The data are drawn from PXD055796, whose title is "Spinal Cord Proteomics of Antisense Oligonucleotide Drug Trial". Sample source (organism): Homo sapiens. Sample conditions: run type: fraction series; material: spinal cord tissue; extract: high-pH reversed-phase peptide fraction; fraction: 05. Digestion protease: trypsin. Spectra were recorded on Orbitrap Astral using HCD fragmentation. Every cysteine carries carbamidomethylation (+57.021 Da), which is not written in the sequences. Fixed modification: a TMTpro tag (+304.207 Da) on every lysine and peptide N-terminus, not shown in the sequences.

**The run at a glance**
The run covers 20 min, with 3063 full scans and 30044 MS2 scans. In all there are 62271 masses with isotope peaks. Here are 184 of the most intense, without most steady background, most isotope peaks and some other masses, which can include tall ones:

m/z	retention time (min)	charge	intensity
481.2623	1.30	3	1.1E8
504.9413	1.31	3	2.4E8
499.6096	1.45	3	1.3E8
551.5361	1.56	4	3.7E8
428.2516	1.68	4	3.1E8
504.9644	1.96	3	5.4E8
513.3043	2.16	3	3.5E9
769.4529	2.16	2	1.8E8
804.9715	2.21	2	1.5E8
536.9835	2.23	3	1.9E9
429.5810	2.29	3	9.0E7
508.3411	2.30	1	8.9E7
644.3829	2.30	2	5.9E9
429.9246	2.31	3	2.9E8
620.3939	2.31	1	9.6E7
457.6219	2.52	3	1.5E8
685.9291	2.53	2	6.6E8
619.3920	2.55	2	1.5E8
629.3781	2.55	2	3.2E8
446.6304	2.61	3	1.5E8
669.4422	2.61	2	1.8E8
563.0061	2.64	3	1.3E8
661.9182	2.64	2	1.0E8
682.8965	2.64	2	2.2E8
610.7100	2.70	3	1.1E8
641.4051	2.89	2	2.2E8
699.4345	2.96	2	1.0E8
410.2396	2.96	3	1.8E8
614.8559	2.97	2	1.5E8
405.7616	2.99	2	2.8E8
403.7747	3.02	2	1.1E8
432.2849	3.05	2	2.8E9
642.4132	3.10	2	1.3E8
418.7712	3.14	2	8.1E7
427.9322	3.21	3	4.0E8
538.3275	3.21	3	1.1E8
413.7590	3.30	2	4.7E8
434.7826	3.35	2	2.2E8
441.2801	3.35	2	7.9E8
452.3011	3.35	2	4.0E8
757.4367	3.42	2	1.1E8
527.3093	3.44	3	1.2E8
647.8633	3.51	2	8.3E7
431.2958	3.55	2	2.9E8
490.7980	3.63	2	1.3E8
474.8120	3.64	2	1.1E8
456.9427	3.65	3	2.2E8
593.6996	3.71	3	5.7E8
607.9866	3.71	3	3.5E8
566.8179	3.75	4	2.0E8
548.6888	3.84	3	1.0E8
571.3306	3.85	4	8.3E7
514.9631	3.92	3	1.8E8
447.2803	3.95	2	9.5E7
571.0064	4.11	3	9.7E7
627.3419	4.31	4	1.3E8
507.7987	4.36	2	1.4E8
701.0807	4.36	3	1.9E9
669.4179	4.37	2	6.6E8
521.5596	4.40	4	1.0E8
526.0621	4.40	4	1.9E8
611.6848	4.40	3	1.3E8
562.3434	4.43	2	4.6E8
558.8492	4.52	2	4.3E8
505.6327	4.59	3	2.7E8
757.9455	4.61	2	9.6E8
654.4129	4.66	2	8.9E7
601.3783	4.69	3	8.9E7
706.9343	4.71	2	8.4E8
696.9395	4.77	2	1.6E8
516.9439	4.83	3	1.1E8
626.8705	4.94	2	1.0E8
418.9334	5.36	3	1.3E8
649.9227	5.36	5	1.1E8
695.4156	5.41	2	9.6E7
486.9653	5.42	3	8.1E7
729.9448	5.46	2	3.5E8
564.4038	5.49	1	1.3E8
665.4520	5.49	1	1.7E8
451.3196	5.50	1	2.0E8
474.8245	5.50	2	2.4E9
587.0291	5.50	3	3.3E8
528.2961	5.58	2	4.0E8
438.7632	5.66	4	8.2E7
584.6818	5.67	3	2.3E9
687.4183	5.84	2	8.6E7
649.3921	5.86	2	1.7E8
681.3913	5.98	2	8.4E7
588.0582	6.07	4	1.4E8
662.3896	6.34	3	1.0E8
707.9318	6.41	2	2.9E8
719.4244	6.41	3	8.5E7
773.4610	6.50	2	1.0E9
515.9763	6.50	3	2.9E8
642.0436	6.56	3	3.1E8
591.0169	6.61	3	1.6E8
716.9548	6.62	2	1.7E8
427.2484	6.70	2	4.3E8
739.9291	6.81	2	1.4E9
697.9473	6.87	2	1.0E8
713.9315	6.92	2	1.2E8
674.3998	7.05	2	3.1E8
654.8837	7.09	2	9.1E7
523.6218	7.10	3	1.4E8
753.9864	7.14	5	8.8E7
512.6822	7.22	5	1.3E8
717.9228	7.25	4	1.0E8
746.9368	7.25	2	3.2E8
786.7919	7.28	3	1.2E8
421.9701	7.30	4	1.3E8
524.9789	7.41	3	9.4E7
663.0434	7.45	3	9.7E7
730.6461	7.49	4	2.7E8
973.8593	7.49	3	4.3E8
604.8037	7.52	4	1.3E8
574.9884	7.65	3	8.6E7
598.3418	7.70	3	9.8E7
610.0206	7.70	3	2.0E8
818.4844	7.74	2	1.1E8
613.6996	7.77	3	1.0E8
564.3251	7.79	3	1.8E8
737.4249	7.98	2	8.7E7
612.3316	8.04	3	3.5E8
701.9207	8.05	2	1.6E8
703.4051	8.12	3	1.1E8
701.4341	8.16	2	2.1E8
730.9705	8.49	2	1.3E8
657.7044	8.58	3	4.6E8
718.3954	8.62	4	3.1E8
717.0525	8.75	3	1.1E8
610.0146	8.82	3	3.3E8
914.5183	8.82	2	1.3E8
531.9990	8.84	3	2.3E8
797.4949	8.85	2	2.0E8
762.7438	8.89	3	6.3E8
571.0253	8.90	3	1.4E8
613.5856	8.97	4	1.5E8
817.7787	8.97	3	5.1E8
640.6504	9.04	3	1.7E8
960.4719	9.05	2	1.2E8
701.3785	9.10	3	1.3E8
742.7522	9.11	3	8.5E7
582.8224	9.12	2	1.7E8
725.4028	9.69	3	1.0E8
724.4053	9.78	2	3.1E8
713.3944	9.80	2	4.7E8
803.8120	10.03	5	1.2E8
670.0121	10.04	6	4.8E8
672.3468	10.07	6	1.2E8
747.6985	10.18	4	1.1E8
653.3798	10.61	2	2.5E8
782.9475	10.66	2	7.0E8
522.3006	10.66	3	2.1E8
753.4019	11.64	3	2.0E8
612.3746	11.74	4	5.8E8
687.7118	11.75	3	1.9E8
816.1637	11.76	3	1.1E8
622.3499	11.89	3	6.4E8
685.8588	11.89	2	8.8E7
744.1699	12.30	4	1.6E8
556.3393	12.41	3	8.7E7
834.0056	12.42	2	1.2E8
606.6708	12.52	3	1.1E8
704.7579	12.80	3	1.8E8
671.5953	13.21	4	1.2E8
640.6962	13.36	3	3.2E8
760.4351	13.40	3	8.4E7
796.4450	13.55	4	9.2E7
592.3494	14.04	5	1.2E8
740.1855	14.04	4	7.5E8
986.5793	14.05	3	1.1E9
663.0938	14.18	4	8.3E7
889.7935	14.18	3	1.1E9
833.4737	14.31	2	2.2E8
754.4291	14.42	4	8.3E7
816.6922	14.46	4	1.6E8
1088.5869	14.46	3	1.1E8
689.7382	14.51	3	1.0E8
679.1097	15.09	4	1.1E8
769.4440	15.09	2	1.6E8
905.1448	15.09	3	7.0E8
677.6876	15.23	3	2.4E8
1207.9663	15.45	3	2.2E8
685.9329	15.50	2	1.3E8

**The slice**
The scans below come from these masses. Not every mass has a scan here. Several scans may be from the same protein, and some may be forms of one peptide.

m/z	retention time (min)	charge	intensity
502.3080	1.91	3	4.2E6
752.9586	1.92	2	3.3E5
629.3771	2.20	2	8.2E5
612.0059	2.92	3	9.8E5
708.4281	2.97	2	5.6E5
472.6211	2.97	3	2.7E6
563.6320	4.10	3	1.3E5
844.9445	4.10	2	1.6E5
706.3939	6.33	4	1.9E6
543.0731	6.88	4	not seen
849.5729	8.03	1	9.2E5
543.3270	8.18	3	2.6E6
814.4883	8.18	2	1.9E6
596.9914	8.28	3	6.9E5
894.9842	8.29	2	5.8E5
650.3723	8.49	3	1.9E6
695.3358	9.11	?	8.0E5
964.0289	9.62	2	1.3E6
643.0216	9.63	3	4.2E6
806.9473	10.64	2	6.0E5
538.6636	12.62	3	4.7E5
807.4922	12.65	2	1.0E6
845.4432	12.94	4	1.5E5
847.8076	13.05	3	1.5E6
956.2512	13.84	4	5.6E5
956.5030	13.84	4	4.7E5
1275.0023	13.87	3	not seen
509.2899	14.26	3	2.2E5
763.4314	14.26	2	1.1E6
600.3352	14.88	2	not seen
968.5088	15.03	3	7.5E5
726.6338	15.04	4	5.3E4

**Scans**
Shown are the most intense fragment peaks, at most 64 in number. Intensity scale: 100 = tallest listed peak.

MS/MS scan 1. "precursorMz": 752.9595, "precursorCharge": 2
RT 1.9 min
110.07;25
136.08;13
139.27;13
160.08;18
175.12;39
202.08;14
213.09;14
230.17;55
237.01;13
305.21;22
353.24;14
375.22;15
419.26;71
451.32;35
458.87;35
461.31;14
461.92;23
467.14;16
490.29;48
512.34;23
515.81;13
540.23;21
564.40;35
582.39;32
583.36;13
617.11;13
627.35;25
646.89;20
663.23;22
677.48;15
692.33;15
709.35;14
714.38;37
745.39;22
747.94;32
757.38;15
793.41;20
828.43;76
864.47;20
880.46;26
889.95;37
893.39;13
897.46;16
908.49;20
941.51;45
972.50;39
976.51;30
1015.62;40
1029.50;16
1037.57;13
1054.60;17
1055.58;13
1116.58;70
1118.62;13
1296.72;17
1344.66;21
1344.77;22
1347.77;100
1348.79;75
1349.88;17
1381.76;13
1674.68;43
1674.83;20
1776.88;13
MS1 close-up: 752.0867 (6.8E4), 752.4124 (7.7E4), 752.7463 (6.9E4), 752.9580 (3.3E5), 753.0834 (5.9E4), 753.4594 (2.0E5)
Labelled peaks: {"b5": 828.43, "b1": 419.26, "b2": 490.29, "b6": 941.51, "y6": 1015.62, "b4": 714.38, "y1": 451.32, "y2": 564.40, "b3": 627.35, "immonium H": 110.07, "intact tag": 305.21, "b7": 1054.60, "y3": 677.48, "b7-NH3": 1037.57}
Possible peptides:
1. NAHSNILK (confidence 99%)
From: MICOS complex subunit MIC60 (IMMT, Q16891)

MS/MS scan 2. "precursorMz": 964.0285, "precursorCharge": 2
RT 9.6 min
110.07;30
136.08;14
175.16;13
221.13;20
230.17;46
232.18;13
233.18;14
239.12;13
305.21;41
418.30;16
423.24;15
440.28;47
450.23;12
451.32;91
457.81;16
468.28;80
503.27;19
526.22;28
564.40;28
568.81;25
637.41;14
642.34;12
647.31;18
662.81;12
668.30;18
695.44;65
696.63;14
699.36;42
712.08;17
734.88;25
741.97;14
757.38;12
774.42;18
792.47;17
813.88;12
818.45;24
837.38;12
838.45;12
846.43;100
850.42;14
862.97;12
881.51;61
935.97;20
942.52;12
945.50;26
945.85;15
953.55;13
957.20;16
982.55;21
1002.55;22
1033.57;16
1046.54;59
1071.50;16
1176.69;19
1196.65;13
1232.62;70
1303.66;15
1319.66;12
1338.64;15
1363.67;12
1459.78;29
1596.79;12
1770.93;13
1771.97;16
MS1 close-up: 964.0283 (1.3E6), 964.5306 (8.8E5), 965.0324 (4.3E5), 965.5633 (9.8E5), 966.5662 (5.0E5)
Labelled peaks: {"b5": 846.43, "y1": 451.32, "b1": 468.28, "b9": 1232.62, "y3": 695.44, "y5": 881.51, "b7": 1046.54, "a1": 440.28, "b4": 699.36, "intact tag": 305.21, "y11": 1459.78, "y2": 564.40, "b6": 945.50, "y6": 982.55, "immonium Y": 136.08, "b3": 642.34}
Possible peptides:
1. YSSGFVTADMIK (confidence 99%)
From: NADH-cytochrome b5 reductase 2 (CYB5R2, Q6BCY4)

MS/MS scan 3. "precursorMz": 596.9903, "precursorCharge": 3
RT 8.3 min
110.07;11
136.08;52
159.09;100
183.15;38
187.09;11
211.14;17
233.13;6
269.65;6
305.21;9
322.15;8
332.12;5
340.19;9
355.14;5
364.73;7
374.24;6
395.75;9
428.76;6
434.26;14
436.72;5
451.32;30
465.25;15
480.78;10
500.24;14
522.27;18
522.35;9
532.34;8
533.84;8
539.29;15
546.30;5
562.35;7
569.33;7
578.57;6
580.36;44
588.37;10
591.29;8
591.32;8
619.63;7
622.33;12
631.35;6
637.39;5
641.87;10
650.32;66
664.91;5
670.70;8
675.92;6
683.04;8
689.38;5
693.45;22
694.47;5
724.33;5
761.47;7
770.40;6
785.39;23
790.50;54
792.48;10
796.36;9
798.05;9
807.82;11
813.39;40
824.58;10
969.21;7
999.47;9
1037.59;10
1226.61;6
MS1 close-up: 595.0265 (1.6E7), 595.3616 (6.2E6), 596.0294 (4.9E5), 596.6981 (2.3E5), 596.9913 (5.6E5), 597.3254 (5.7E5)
Labelled peaks: {"immonium W": 159.09, "b3": 650.32, "y4": 790.50, "immonium Y": 136.08, "y2": 580.36, "b4": 813.39, "int. PL-CO": 183.15, "y1": 451.32, "a4": 785.39, "y3": 693.45, "b2": 522.27, "int. PL": 211.14, "b1": 465.25, "a3": 622.33, "y4++": 395.75, "int. PLE": 340.19, "b5": 999.47, "b4-NH3": 796.36, "intact tag": 305.21, "y2-H2O": 562.35}
Possible peptides:
1. CGQYWPLEK (confidence 99%)
From: Tyrosine-protein phosphatase non-receptor type 9 (PTPN9, P43378)

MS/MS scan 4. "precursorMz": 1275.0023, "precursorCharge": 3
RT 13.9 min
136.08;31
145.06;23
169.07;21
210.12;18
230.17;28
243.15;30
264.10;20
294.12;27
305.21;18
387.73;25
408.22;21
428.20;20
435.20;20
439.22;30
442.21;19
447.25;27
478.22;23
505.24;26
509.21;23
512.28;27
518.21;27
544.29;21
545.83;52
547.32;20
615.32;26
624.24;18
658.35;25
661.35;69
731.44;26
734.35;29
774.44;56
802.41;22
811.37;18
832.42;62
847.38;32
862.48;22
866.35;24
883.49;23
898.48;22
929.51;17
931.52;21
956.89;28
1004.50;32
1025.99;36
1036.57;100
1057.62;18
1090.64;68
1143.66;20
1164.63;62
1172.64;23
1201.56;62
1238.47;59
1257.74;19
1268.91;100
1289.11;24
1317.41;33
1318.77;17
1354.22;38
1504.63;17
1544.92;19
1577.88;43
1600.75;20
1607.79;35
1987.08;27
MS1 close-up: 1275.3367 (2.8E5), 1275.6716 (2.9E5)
Labelled peaks: {"b6": 1036.57, "b3": 661.35, "y7": 1090.64, "b7": 1164.63, "b4": 774.44, "y7++": 545.83, "immonium Y": 136.08, "y15-NH3": 1987.08, "int. NNLY": 505.24, "y6": 658.35, "b2": 547.32, "y11": 1544.92, "intact tag": 305.21, "y14-NH3++": 929.51, "y9": 1318.77}
Possible peptides:
1. QNNLYVQPYACYELGCLLLDKPETVGR at M+1 (confidence 90%)
From: Tetratricopeptide repeat protein 39C (TTC39C, Q8N584)

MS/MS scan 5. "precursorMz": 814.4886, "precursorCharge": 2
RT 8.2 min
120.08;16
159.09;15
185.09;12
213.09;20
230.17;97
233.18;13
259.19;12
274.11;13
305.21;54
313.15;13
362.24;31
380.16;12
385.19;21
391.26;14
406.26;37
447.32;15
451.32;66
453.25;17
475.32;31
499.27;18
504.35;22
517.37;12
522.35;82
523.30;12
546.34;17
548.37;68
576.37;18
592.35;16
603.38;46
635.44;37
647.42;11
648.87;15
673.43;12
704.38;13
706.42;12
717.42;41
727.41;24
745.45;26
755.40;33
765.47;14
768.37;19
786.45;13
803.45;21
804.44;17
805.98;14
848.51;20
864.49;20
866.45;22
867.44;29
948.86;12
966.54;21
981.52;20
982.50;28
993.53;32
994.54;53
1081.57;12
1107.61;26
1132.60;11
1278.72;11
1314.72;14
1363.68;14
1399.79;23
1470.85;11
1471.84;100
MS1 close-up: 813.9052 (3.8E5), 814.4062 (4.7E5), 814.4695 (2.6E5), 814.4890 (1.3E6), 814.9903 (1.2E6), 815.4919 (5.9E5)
Labelled peaks: {"y2": 522.35, "y1": 451.32, "intact tag": 305.21, "b3": 603.38, "b4": 717.42, "y3": 635.44, "b6": 993.53, "b2": 475.32, "b1": 362.24, "b5": 864.49, "immonium F": 120.08, "a2": 447.32, "parent-NH3++": 805.98}
Possible peptides:
1. GLQNFEIAK (confidence 99%)
From: Collagen alpha-1(VI) chain (COL6A1, P12109)

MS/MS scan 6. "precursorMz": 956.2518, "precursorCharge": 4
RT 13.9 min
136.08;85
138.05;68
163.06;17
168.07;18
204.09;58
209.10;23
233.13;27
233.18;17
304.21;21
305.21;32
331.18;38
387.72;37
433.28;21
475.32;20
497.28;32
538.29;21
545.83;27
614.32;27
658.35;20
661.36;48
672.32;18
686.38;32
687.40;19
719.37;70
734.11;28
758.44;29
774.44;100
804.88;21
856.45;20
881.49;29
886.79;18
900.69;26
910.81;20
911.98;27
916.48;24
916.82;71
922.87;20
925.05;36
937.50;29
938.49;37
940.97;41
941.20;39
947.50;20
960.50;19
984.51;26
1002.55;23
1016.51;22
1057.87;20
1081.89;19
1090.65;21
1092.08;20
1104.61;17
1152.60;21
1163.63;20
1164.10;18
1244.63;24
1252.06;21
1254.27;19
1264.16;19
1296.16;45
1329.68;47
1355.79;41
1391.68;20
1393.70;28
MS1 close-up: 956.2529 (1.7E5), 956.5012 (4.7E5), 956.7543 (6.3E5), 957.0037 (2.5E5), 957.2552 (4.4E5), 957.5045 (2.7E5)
Labelled peaks: {"b4": 774.44, "immonium Y": 136.08, "b3": 661.36, "y20++": 1329.68, "intact tag": 305.21, "y13++": 881.49, "b5": 937.50, "y21++": 1393.70, "y7++": 545.83, "y15++": 1002.55, "y7": 1090.65, "y6": 658.35, "y20+++": 886.79, "y17++": 1164.10}
Possible peptides:
1. QNNLYVQPYACYELGCLLLDKPETVGR (confidence 90%)
From: Tetratricopeptide repeat protein 39C (TTC39C, Q8N584)

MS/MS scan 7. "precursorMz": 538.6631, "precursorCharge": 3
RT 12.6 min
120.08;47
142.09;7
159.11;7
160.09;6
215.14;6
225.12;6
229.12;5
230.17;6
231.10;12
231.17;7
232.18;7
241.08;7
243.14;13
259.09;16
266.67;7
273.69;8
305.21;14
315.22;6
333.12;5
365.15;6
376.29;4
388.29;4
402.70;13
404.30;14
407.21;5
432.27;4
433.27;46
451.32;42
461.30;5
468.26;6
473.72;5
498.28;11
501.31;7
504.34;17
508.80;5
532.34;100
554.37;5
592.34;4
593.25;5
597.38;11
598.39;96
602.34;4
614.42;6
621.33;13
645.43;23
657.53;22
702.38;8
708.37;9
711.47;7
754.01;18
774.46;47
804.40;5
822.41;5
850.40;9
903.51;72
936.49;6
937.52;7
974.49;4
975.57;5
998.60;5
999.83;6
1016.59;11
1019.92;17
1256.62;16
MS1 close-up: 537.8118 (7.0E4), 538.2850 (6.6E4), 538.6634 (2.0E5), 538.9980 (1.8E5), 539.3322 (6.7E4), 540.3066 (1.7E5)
Labelled peaks: {"b2": 532.34, "y2": 598.39, "b5": 903.51, "immonium F": 120.08, "b4": 774.46, "b1": 433.27, "y1": 451.32, "b3": 645.43, "a2": 504.34, "int. EE": 259.09, "intact tag": 305.21, "int. LE": 243.14, "b6": 1016.59, "int. EE-H2O": 241.08, "y3": 711.47, "int. LE-H2O": 225.12, "b6-H2O": 998.60}
Possible peptides:
1. QVLEELFK (confidence 90%)
2. QVIEELFK (confidence 10%)
I/L variants: identical fragment masses.
From: WD repeat and FYVE domain-containing protein 3 (WDFY3, Q8IZQ1) (or a close relative)

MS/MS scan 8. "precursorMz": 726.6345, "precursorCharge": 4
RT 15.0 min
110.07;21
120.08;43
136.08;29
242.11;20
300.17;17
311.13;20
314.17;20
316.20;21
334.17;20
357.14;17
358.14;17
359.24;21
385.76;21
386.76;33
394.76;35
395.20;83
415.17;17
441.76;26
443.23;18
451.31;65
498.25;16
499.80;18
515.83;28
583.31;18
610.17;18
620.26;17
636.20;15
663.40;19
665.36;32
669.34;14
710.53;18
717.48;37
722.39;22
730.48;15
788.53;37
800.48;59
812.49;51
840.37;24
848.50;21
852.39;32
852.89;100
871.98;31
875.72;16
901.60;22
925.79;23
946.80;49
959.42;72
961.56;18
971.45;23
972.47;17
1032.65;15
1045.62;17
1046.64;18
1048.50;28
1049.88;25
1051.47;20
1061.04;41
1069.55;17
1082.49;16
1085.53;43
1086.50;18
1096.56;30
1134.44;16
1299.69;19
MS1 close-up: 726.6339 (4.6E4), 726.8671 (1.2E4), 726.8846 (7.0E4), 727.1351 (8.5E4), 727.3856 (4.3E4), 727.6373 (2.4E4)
Labelled peaks: {"y3": 395.20, "y20-NH3++": 1085.53, "b4": 717.48, "b5": 788.53, "y15++": 852.39, "immonium Y": 136.08, "y8": 971.45, "b6": 901.60}
Possible peptides:
1. VLLSAIEGIPGSDYVNANYIDGYR (confidence 90%)
From: Receptor-type tyrosine-protein phosphatase delta (PTPRD, P23468)

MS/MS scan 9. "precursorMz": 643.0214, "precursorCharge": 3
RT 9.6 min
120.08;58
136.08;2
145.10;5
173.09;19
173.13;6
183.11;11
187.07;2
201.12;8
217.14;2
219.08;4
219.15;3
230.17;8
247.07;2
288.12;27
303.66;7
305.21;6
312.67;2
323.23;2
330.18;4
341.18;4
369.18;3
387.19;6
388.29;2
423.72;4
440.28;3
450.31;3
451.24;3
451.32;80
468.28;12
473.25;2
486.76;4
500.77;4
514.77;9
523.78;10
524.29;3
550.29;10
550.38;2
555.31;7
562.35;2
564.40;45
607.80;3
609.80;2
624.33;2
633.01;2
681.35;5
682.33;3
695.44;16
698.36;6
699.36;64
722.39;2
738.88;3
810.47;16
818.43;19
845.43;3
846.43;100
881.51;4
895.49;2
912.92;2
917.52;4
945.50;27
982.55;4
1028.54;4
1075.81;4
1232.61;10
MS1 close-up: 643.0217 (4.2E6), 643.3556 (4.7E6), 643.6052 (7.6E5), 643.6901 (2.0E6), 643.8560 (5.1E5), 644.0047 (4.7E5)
The same neutral mass as scan 2, at another charge and at about the same time. Recurring here: scan 2's b5, b6, b9, y1, y2, y3, y5 and y6.
Labelled peaks: {"b5": 846.43, "y1": 451.32, "b4": 699.36, "immonium F": 120.08, "y2": 564.40, "b6": 945.50, "int. TAD": 288.12, "a5": 818.43, "int. TA": 173.09, "y4": 810.47, "y3": 695.44, "b1": 468.28, "int. VT-H2O": 183.11, "b9": 1232.61, "int. VT": 201.12, "b2": 555.31, "intact tag": 305.21, "int. VT-CO": 173.13, "int. VTAD": 387.19, "int. TA-CO": 145.10, "b4-H2O": 681.35, "y5": 881.51, "b7-H2O": 1028.54, "int. DM-CO": 219.08, "y6": 982.55, "a1": 440.28, "immonium Y": 136.08, "b3-H2O": 624.33, "int. DM": 247.07, "int. AD": 187.07}
Possible peptides:
1. YSSGFVTADMIK (confidence 99%)
From: NADH-cytochrome b5 reductase 2 (CYB5R2, Q6BCY4)

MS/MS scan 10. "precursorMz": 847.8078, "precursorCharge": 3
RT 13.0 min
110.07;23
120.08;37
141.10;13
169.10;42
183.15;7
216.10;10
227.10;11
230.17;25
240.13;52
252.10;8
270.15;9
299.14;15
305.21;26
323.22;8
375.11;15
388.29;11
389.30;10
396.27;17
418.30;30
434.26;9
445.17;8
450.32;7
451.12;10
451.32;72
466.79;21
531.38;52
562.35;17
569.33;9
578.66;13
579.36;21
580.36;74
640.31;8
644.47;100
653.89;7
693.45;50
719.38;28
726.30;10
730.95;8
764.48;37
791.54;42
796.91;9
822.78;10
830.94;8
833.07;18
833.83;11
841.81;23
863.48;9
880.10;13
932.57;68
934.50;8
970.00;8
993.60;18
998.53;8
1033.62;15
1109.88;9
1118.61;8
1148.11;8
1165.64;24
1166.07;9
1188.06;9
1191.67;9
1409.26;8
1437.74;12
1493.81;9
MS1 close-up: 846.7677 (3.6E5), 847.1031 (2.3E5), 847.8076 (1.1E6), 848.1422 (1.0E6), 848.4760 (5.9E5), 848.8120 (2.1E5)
Labelled peaks: {"b3": 644.47, "y2": 580.36, "y1": 451.32, "y6": 932.57, "b2": 531.38, "int. PAA": 240.13, "y3": 693.45, "int. PA": 169.10, "b4": 791.54, "y4": 764.48, "immonium F": 120.08, "b1": 418.30, "intact tag": 305.21, "b8": 1165.64, "parent-H2O+++": 841.81, "y6++": 466.79, "b6": 993.60, "y2-H2O": 562.35, "y7": 1033.62, "int. SDGN(+0.98)": 375.11, "int. PA-CO": 141.10, "b11": 1437.74, "int. SQ": 216.10, "int. ATP": 270.15}
Possible peptides:
1. LLLFSDGN(+0.98)SQGATPAAIEK (confidence 95%)
From: Collagen alpha-1(VI) chain (COL6A1, P12109)

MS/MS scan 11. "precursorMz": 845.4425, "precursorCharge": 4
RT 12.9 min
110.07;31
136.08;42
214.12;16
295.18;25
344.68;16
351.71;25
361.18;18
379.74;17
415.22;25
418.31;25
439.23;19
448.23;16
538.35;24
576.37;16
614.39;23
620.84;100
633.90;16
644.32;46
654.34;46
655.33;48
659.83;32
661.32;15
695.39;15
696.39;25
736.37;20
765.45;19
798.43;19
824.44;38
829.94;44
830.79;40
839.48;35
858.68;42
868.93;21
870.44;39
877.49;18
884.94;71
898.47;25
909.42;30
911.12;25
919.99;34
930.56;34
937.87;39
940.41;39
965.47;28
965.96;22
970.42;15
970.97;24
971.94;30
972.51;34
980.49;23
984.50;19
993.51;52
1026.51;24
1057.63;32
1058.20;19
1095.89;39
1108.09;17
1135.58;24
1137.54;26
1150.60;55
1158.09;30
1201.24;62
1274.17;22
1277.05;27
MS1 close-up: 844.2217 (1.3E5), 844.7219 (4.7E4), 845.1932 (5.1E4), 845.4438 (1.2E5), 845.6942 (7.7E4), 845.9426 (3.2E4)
Labelled peaks: {"immonium Y": 136.08, "b4": 824.44, "b3": 696.39, "y2": 538.35, "y13-NH3++": 984.50, "y4": 798.43}
Possible peptides:
1. EVYQPGSVLDFPRRPPWSYEMSK at M+2 (confidence 35%)
2. EVYQ(+0.98)PGSVLDFPRRPPWSYEMSK at M+1 (confidence 10%)
Deamidation and a 13C precursor both add about 1 Da.
From: Guanine nucleotide-binding protein-like 1 (GNL1, P36915), if the peptide is right

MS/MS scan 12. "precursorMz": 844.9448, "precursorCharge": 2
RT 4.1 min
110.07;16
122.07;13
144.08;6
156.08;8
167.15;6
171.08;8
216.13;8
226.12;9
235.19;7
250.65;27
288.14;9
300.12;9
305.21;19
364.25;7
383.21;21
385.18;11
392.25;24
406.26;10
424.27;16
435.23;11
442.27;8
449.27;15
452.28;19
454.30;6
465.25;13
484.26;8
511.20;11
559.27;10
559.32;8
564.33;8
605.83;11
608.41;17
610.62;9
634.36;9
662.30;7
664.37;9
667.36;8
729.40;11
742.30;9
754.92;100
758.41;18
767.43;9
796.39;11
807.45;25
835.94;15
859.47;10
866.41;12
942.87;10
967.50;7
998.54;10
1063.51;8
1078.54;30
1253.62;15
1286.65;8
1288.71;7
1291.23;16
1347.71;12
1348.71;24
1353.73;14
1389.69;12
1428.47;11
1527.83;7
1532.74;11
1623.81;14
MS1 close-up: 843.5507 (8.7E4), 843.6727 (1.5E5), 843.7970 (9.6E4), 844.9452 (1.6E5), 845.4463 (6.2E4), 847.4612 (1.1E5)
Labelled peaks: {"b7": 1078.54, "b1": 392.25, "intact tag": 305.21, "y3": 758.41, "parent-H2O++": 835.94, "y4": 859.47, "b4": 667.36, "a1": 364.25}
Possible peptides:
1. SSSTYTFCK (confidence 90%)
From: IQ motif and SEC7 domain-containing protein 3 (IQSEC3, Q9UPP2)

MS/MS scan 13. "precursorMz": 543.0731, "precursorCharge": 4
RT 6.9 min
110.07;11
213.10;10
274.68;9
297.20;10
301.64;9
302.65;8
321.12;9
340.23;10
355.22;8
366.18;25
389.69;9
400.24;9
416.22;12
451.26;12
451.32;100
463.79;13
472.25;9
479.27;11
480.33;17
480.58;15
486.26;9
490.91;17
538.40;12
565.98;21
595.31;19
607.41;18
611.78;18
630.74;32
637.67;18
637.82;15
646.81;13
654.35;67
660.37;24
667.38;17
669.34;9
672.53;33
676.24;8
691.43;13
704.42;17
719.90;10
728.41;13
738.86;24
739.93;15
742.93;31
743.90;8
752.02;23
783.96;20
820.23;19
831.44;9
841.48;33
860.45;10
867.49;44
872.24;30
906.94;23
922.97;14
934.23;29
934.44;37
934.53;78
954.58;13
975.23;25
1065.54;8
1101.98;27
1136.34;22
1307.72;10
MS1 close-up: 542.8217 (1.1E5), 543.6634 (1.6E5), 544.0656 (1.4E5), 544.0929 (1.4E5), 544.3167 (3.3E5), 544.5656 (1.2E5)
Labelled peaks: {"y1": 451.32, "b5": 841.48, "b11++": 660.37, "y3": 607.41, "b4": 704.42, "b6": 954.58, "immonium H": 110.07}
Possible peptides:
1. SLAQHIPGPGGIEGVK at M+1 (confidence 75%)
From: Syntaxin-binding protein 5 (STXBP5, Q5T5C0), if the peptide is right

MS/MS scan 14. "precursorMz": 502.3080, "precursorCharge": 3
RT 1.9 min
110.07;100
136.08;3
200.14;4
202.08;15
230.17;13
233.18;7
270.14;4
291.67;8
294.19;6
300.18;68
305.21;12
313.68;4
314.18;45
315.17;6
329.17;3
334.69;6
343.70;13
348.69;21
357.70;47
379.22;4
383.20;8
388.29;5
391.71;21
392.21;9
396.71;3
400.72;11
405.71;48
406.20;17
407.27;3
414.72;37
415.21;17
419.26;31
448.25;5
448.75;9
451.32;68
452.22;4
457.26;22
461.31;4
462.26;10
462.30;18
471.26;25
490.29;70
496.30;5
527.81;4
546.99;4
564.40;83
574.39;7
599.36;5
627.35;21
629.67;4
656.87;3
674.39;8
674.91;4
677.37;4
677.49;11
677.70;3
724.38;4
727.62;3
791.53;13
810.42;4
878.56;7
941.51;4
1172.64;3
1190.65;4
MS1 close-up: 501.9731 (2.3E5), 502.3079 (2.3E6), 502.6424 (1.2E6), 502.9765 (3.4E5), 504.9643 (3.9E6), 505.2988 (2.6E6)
Same neutral mass as scan 1, at another charge and at about the same time. The peaks in common include that scan's b1, b2, b3, b6, y1, y2 and y3.
Labelled peaks: {"immonium H": 110.07, "y2": 564.40, "b2": 490.29, "y1": 451.32, "b5-H2O++": 405.71, "b4++": 357.70, "b3++": 314.18, "b5++": 414.72, "b1": 419.26, "b6++": 471.26, "b4-H2O++": 348.69, "b3": 627.35, "a2": 462.30, "b5-NH3++": 406.20, "int. SN": 202.08, "y4": 791.53, "intact tag": 305.21, "y3": 677.49, "b6-H2O++": 462.26, "y5": 878.56, "int. SNI": 315.17, "a3": 599.36, "parent-H2O+++": 496.30, "b7++": 527.81, "b5-H2O": 810.42, "b6": 941.51}
Possible peptides:
1. NAHSNILK (confidence 99%)
From: MICOS complex subunit MIC60 (IMMT, Q16891)

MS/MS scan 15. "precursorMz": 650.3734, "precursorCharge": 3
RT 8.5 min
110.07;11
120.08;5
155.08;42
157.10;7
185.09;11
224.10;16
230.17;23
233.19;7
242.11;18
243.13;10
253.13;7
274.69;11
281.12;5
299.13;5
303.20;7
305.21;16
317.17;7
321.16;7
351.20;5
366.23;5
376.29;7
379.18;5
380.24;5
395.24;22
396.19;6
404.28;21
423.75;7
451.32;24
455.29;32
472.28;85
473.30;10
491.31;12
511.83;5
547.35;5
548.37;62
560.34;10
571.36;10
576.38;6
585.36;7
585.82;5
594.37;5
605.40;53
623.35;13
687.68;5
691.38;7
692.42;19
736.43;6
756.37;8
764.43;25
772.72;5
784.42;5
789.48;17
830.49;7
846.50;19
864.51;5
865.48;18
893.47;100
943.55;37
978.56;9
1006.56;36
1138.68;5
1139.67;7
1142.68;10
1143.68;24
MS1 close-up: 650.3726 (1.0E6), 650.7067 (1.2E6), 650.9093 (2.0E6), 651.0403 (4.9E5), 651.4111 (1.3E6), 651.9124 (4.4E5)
Labelled peaks: {"b5": 893.47, "y7++": 472.28, "y2": 548.37, "y3": 605.40, "int. PG": 155.08, "y7": 943.55, "b6": 1006.56, "b4": 764.43, "y1": 451.32, "y5++": 395.24, "b1": 404.28, "y6": 846.50, "y4": 692.42, "int. GPS": 242.11, "a5": 865.48, "y5": 789.48, "int. GPS-H2O": 224.10, "intact tag": 305.21, "a3": 623.35, "b2": 491.31, "y2++": 274.69, "int. PS": 185.09, "b2-H2O": 473.30, "a6": 978.56, "a1": 376.29, "y3++": 303.20, "int. PS-CO": 157.10, "y6++": 423.75, "a4": 736.43, "int. PGPSG": 396.19, "int. GPSG": 299.13}
Possible peptides:
1. VSCLEIPGPSGPK (confidence 99%)
From: Collagen alpha-2(VI) chain (COL6A2, P12110)

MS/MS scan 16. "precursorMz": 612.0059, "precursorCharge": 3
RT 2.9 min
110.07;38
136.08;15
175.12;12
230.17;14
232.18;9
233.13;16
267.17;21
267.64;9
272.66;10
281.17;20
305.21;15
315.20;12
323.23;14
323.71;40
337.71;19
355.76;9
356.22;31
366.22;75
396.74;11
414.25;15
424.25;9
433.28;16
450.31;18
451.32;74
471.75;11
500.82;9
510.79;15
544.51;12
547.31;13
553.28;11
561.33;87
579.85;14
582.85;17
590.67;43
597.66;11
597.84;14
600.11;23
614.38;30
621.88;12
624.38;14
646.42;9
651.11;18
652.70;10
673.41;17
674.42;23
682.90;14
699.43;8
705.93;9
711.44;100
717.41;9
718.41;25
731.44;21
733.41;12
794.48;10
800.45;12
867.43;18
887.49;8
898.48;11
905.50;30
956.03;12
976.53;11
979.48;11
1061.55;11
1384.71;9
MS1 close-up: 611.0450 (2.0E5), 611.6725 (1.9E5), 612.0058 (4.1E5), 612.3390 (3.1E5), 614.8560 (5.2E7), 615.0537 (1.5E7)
Labelled peaks: {"y3": 711.44, "b2": 561.33, "y1": 451.32, "parent-CH4SO+++": 590.67, "y3++": 356.22, "y2": 614.38, "b6": 905.50, "b3": 674.42, "b4": 731.44, "b1": 433.28, "intact tag": 305.21, "immonium Y": 136.08, "b5-H2O": 800.45, "b7": 976.53, "y10-NH3": 1384.71, "a3": 646.42, "b6-H2O": 887.49}
Possible peptides:
1. QQIGSSAM(+15.99)PYK (confidence 99%)
From: Adenylosuccinate lyase (ADSL, P30566)

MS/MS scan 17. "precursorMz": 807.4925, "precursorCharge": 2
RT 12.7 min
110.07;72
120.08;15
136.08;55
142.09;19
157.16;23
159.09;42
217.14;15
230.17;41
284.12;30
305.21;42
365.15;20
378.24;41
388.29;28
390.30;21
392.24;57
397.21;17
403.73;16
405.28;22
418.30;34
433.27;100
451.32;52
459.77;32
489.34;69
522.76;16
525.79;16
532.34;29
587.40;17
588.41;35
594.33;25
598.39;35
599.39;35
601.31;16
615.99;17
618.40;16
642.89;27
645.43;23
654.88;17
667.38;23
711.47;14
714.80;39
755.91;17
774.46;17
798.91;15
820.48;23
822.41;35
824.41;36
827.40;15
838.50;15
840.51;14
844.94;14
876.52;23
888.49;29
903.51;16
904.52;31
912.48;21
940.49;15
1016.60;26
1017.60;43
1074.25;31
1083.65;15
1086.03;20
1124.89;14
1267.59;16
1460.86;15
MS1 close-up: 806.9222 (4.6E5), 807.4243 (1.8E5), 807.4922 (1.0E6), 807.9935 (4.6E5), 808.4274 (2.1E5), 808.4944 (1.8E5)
The same neutral mass as scan 7, at another charge and at about the same time. The peaks in common include that scan's b2, b3, b4, b5, b6, y1, y2 and y3.
Labelled peaks: {"b1": 433.27, "y1": 451.32, "intact tag": 305.21, "y2": 598.39, "b2": 532.34, "b6": 1016.60, "b3": 645.43, "a1": 405.28, "b4": 774.46, "b5": 903.51, "immonium F": 120.08, "y3": 711.47, "y4": 840.51}
Possible peptides:
1. QVLEELFK (confidence 90%)
2. QVIEELFK (confidence 10%)
I/L variants: identical fragment masses.
From: WD repeat and FYVE domain-containing protein 3 (WDFY3, Q8IZQ1) (or a close relative)

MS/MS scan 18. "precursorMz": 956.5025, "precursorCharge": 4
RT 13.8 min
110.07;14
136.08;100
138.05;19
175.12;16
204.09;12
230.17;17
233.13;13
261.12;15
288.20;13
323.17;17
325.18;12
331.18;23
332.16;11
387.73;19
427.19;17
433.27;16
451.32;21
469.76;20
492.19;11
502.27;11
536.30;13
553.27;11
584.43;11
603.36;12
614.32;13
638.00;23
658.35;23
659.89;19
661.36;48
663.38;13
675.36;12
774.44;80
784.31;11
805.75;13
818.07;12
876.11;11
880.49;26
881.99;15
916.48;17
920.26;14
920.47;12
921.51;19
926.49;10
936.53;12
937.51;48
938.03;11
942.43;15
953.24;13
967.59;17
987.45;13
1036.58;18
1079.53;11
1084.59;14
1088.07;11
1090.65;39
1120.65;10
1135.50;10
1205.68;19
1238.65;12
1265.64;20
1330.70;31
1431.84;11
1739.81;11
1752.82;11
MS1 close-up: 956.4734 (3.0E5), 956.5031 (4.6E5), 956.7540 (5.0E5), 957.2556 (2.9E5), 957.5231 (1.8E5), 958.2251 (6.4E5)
Labelled peaks: {"immonium Y": 136.08, "b4": 774.44, "b3": 661.36, "b5": 937.51, "y7": 1090.65, "y6": 658.35, "y9++": 659.89, "y8": 1205.68, "b6": 1036.58, "y1": 175.12, "b1": 433.27, "int. VQP": 325.18, "b5-NH3": 920.47, "y10": 1431.84, "int. PYA": 332.16, "int. PYAC": 492.19, "y14++": 938.03}
Possible peptides:
1. QNNLYVQPYACYELGCLLLDKPETVGR at M+1 (confidence 90%)
From: Tetratricopeptide repeat protein 39C (TTC39C, Q8N584)

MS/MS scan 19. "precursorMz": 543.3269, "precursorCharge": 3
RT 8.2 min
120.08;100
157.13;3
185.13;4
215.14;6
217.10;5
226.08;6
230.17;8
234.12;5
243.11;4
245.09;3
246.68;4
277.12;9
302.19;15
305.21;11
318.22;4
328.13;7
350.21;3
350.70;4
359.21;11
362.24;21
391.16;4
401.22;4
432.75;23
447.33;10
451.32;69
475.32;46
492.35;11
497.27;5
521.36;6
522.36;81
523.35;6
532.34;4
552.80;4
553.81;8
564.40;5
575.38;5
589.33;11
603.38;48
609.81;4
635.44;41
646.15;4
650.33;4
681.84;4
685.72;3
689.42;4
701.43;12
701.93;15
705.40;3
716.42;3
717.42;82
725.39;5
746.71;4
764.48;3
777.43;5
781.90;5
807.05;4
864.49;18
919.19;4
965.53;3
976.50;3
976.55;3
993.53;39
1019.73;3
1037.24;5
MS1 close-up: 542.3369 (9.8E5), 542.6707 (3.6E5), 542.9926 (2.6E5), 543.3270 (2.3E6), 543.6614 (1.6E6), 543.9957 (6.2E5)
Same neutral mass as scan 5, in a different charge state and at about the same time. The peaks in common include scan 5's b2, b3, b4, b5, b6, y1, y2 and y3.
Labelled peaks: {"immonium F": 120.08, "b4": 717.42, "y2": 522.36, "y1": 451.32, "b3": 603.38, "b2": 475.32, "y3": 635.44, "b6": 993.53, "b1": 362.24, "b5": 864.49, "intact tag": 305.21, "a2": 447.33, "int. FE": 277.12, "a3": 575.38, "int. QN": 243.11, "y3++": 318.22, "int. IA": 185.13, "a4": 689.42, "int. NFE": 391.16, "int. IA-CO": 157.13, "a6": 965.53, "y4": 764.48, "b6-NH3": 976.50}
Possible peptides:
1. GLQNFEIAK (confidence 99%)
From: Collagen alpha-1(VI) chain (COL6A1, P12109)

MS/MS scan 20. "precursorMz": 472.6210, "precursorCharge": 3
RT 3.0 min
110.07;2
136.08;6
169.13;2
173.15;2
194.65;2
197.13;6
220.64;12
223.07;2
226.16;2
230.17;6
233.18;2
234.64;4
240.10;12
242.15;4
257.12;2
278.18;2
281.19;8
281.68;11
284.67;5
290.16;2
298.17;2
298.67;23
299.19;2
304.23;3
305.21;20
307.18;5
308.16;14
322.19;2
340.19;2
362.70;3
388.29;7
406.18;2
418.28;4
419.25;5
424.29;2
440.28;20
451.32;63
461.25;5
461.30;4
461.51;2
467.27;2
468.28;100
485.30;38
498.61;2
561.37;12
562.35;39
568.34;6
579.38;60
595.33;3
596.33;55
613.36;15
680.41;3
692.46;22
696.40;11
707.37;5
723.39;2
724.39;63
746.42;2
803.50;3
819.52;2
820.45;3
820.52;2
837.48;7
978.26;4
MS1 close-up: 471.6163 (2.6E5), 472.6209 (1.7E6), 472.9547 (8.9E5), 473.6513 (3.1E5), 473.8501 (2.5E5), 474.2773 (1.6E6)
Labelled peaks: {"b5": 724.39, "y1": 451.32, "y3": 579.38, "y3-NH3": 562.35, "y4": 692.46, "intact tag": 305.21, "b4": 613.36, "y3-H2O": 561.37, "a5": 696.40, "y3-NH3++": 281.68, "b6": 837.48, "int. IGA": 242.15, "y1++": 226.16}
Possible peptides:
1. GPPGE(-18.01)IGAK (confidence 90%)
From: Collagen alpha-2(VI) chain (COL6A2, P12110)

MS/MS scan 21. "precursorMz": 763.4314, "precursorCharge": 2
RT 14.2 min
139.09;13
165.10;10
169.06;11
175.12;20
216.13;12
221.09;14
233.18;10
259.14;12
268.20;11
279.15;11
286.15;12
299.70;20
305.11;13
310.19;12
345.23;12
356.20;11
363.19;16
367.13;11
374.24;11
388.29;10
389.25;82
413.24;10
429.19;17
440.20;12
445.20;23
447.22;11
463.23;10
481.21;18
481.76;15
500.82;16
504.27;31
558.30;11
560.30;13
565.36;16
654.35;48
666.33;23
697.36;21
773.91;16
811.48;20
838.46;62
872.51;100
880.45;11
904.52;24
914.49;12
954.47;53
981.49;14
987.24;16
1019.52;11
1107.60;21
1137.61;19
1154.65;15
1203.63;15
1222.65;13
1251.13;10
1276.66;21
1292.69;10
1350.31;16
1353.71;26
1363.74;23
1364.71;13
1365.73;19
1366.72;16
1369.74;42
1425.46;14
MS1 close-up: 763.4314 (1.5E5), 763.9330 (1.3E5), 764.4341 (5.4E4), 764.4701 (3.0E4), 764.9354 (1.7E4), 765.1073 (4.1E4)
Labelled peaks: {"y8": 872.51, "y3": 389.25, "b5": 838.46, "b3": 654.35, "y4": 504.27, "y1": 175.12, "b8": 1137.61, "y2-NH3": 259.14, "int. FDAL": 447.22, "y5-H2O++": 279.15, "int. DALL": 413.24}
Possible peptides:
1. SFDALLADLTR (confidence 99%)
From: Neuronal migration protein doublecortin (DCX, O43602)

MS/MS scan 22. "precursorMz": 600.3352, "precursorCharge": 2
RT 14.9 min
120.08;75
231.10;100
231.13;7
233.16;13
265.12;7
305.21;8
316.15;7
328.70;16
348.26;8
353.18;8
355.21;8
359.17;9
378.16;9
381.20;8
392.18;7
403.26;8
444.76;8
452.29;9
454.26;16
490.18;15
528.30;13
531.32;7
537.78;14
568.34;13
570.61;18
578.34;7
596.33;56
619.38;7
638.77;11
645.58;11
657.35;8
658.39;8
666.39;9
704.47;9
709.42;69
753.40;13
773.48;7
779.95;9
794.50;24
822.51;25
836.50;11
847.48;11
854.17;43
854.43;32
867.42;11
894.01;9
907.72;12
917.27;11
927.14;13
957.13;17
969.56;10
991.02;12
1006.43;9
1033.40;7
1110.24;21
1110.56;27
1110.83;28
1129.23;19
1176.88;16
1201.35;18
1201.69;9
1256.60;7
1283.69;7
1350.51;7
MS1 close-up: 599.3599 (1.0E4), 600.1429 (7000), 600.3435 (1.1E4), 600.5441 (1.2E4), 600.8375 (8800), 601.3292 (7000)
Labelled peaks: {"y2": 231.10, "immonium F": 120.08, "b4": 709.42, "b3": 596.33, "a3": 568.34, "b6": 969.56, "y3": 378.16, "intact tag": 305.21}
Possible peptides:
1. SGFLLFPD (confidence 95%)
From: Complement C1q subcomponent subunit C (C1QC, P02747) (or a close relative)

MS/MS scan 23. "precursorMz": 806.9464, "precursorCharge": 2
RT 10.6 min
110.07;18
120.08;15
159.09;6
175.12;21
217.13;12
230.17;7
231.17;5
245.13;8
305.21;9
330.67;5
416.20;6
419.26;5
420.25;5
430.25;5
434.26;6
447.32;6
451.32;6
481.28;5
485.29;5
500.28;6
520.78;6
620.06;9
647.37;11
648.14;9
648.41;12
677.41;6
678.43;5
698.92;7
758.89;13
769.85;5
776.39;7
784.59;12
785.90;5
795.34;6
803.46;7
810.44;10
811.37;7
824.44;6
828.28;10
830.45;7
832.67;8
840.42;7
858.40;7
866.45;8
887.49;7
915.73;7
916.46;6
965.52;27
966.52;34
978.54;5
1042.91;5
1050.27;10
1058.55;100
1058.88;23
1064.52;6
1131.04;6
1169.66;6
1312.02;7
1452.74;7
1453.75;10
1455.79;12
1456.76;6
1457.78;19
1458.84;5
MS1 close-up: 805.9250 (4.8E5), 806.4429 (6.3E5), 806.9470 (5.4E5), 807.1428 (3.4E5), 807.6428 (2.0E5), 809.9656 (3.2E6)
Labelled peaks: {"y8 13C": 966.52, "y8": 965.52, "y1": 175.12, "immonium F": 120.08, "b3": 647.37, "b4": 810.44, "intact tag": 305.21, "b1": 419.26}
Possible peptides:
1. NLDYPFGNVLR at M+1 (confidence 55%)
From: N-acylethanolamine-hydrolyzing acid amidase (NAAA, Q02083), if the peptide is right

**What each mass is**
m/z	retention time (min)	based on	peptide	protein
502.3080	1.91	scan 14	NAHSNILK	IMMT
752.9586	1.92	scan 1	NAHSNILK	IMMT
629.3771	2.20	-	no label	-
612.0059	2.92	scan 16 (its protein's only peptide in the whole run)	QQIGSSAM(+15.99)PYK	ADSL (rests on one peptide)
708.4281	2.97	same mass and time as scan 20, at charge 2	GPPGE(-18.01)IGAK	COL6A2
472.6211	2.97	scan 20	GPPGE(-18.01)IGAK	COL6A2
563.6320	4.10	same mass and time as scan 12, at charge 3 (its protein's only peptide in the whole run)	SSSTYTFCK	IQSEC3 (rests on one peptide)
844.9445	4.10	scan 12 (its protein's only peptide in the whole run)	SSSTYTFCK	IQSEC3 (rests on one peptide)
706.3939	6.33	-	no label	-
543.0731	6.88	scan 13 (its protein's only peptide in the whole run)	SLAQHIPGPGGIEGVK at M+1 (uncertain)	STXBP5, if the peptide is right (rests on one peptide)
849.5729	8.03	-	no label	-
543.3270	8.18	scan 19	GLQNFEIAK	COL6A1
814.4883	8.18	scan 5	GLQNFEIAK	COL6A1
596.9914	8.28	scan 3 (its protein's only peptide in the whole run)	CGQYWPLEK	PTPN9 (rests on one peptide)
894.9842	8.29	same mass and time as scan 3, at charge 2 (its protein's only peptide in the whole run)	CGQYWPLEK	PTPN9 (rests on one peptide)
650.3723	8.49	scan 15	VSCLEIPGPSGPK	COL6A2
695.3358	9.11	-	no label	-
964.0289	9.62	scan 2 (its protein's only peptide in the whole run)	YSSGFVTADMIK	CYB5R2 (rests on one peptide)
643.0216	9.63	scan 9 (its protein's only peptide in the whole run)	YSSGFVTADMIK	CYB5R2 (rests on one peptide)
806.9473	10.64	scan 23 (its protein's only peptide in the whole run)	NLDYPFGNVLR at M+1 (uncertain)	NAAA, if the peptide is right (rests on one peptide)
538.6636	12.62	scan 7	QVLEELFK	WDFY3 (or a close relative)
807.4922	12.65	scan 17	QVLEELFK	WDFY3 (or a close relative)
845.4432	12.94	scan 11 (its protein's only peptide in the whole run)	EVYQPGSVLDFPRRPPWSYEMSK at M+2 (only a guess)	GNL1, if the peptide is right (rests on one peptide)
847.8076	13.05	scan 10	LLLFSDGN(+0.98)SQGATPAAIEK	COL6A1
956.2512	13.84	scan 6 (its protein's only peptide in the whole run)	QNNLYVQPYACYELGCLLLDKPETVGR	TTC39C (rests on one peptide)
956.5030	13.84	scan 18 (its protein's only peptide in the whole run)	QNNLYVQPYACYELGCLLLDKPETVGR at M+1	TTC39C (rests on one peptide)
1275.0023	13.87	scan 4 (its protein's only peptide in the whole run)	QNNLYVQPYACYELGCLLLDKPETVGR at M+1	TTC39C (rests on one peptide)
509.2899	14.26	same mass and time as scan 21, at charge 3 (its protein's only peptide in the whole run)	SFDALLADLTR	DCX (rests on one peptide)
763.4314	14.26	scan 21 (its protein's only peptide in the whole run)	SFDALLADLTR	DCX (rests on one peptide)
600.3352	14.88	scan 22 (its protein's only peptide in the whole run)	SGFLLFPD	C1QC (or a close relative) (rests on one peptide)
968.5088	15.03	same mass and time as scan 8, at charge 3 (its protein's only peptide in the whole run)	VLLSAIEGIPGSDYVNANYIDGYR	PTPRD (rests on one peptide)
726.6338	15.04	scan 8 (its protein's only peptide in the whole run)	VLLSAIEGIPGSDYVNANYIDGYR	PTPRD (rests on one peptide)

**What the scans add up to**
- Scans 5, 10 and 19: 2 peptides of Collagen alpha-1(VI) chain (COL6A1, P12109). These scans cover residues 627-635 and 939-957 of its 1028 residues.
- Scans 15 and 20: 2 peptides of Collagen alpha-2(VI) chain (COL6A2, P12110). These scans cover residues 249-261 and 382-390 of its 1019 residues.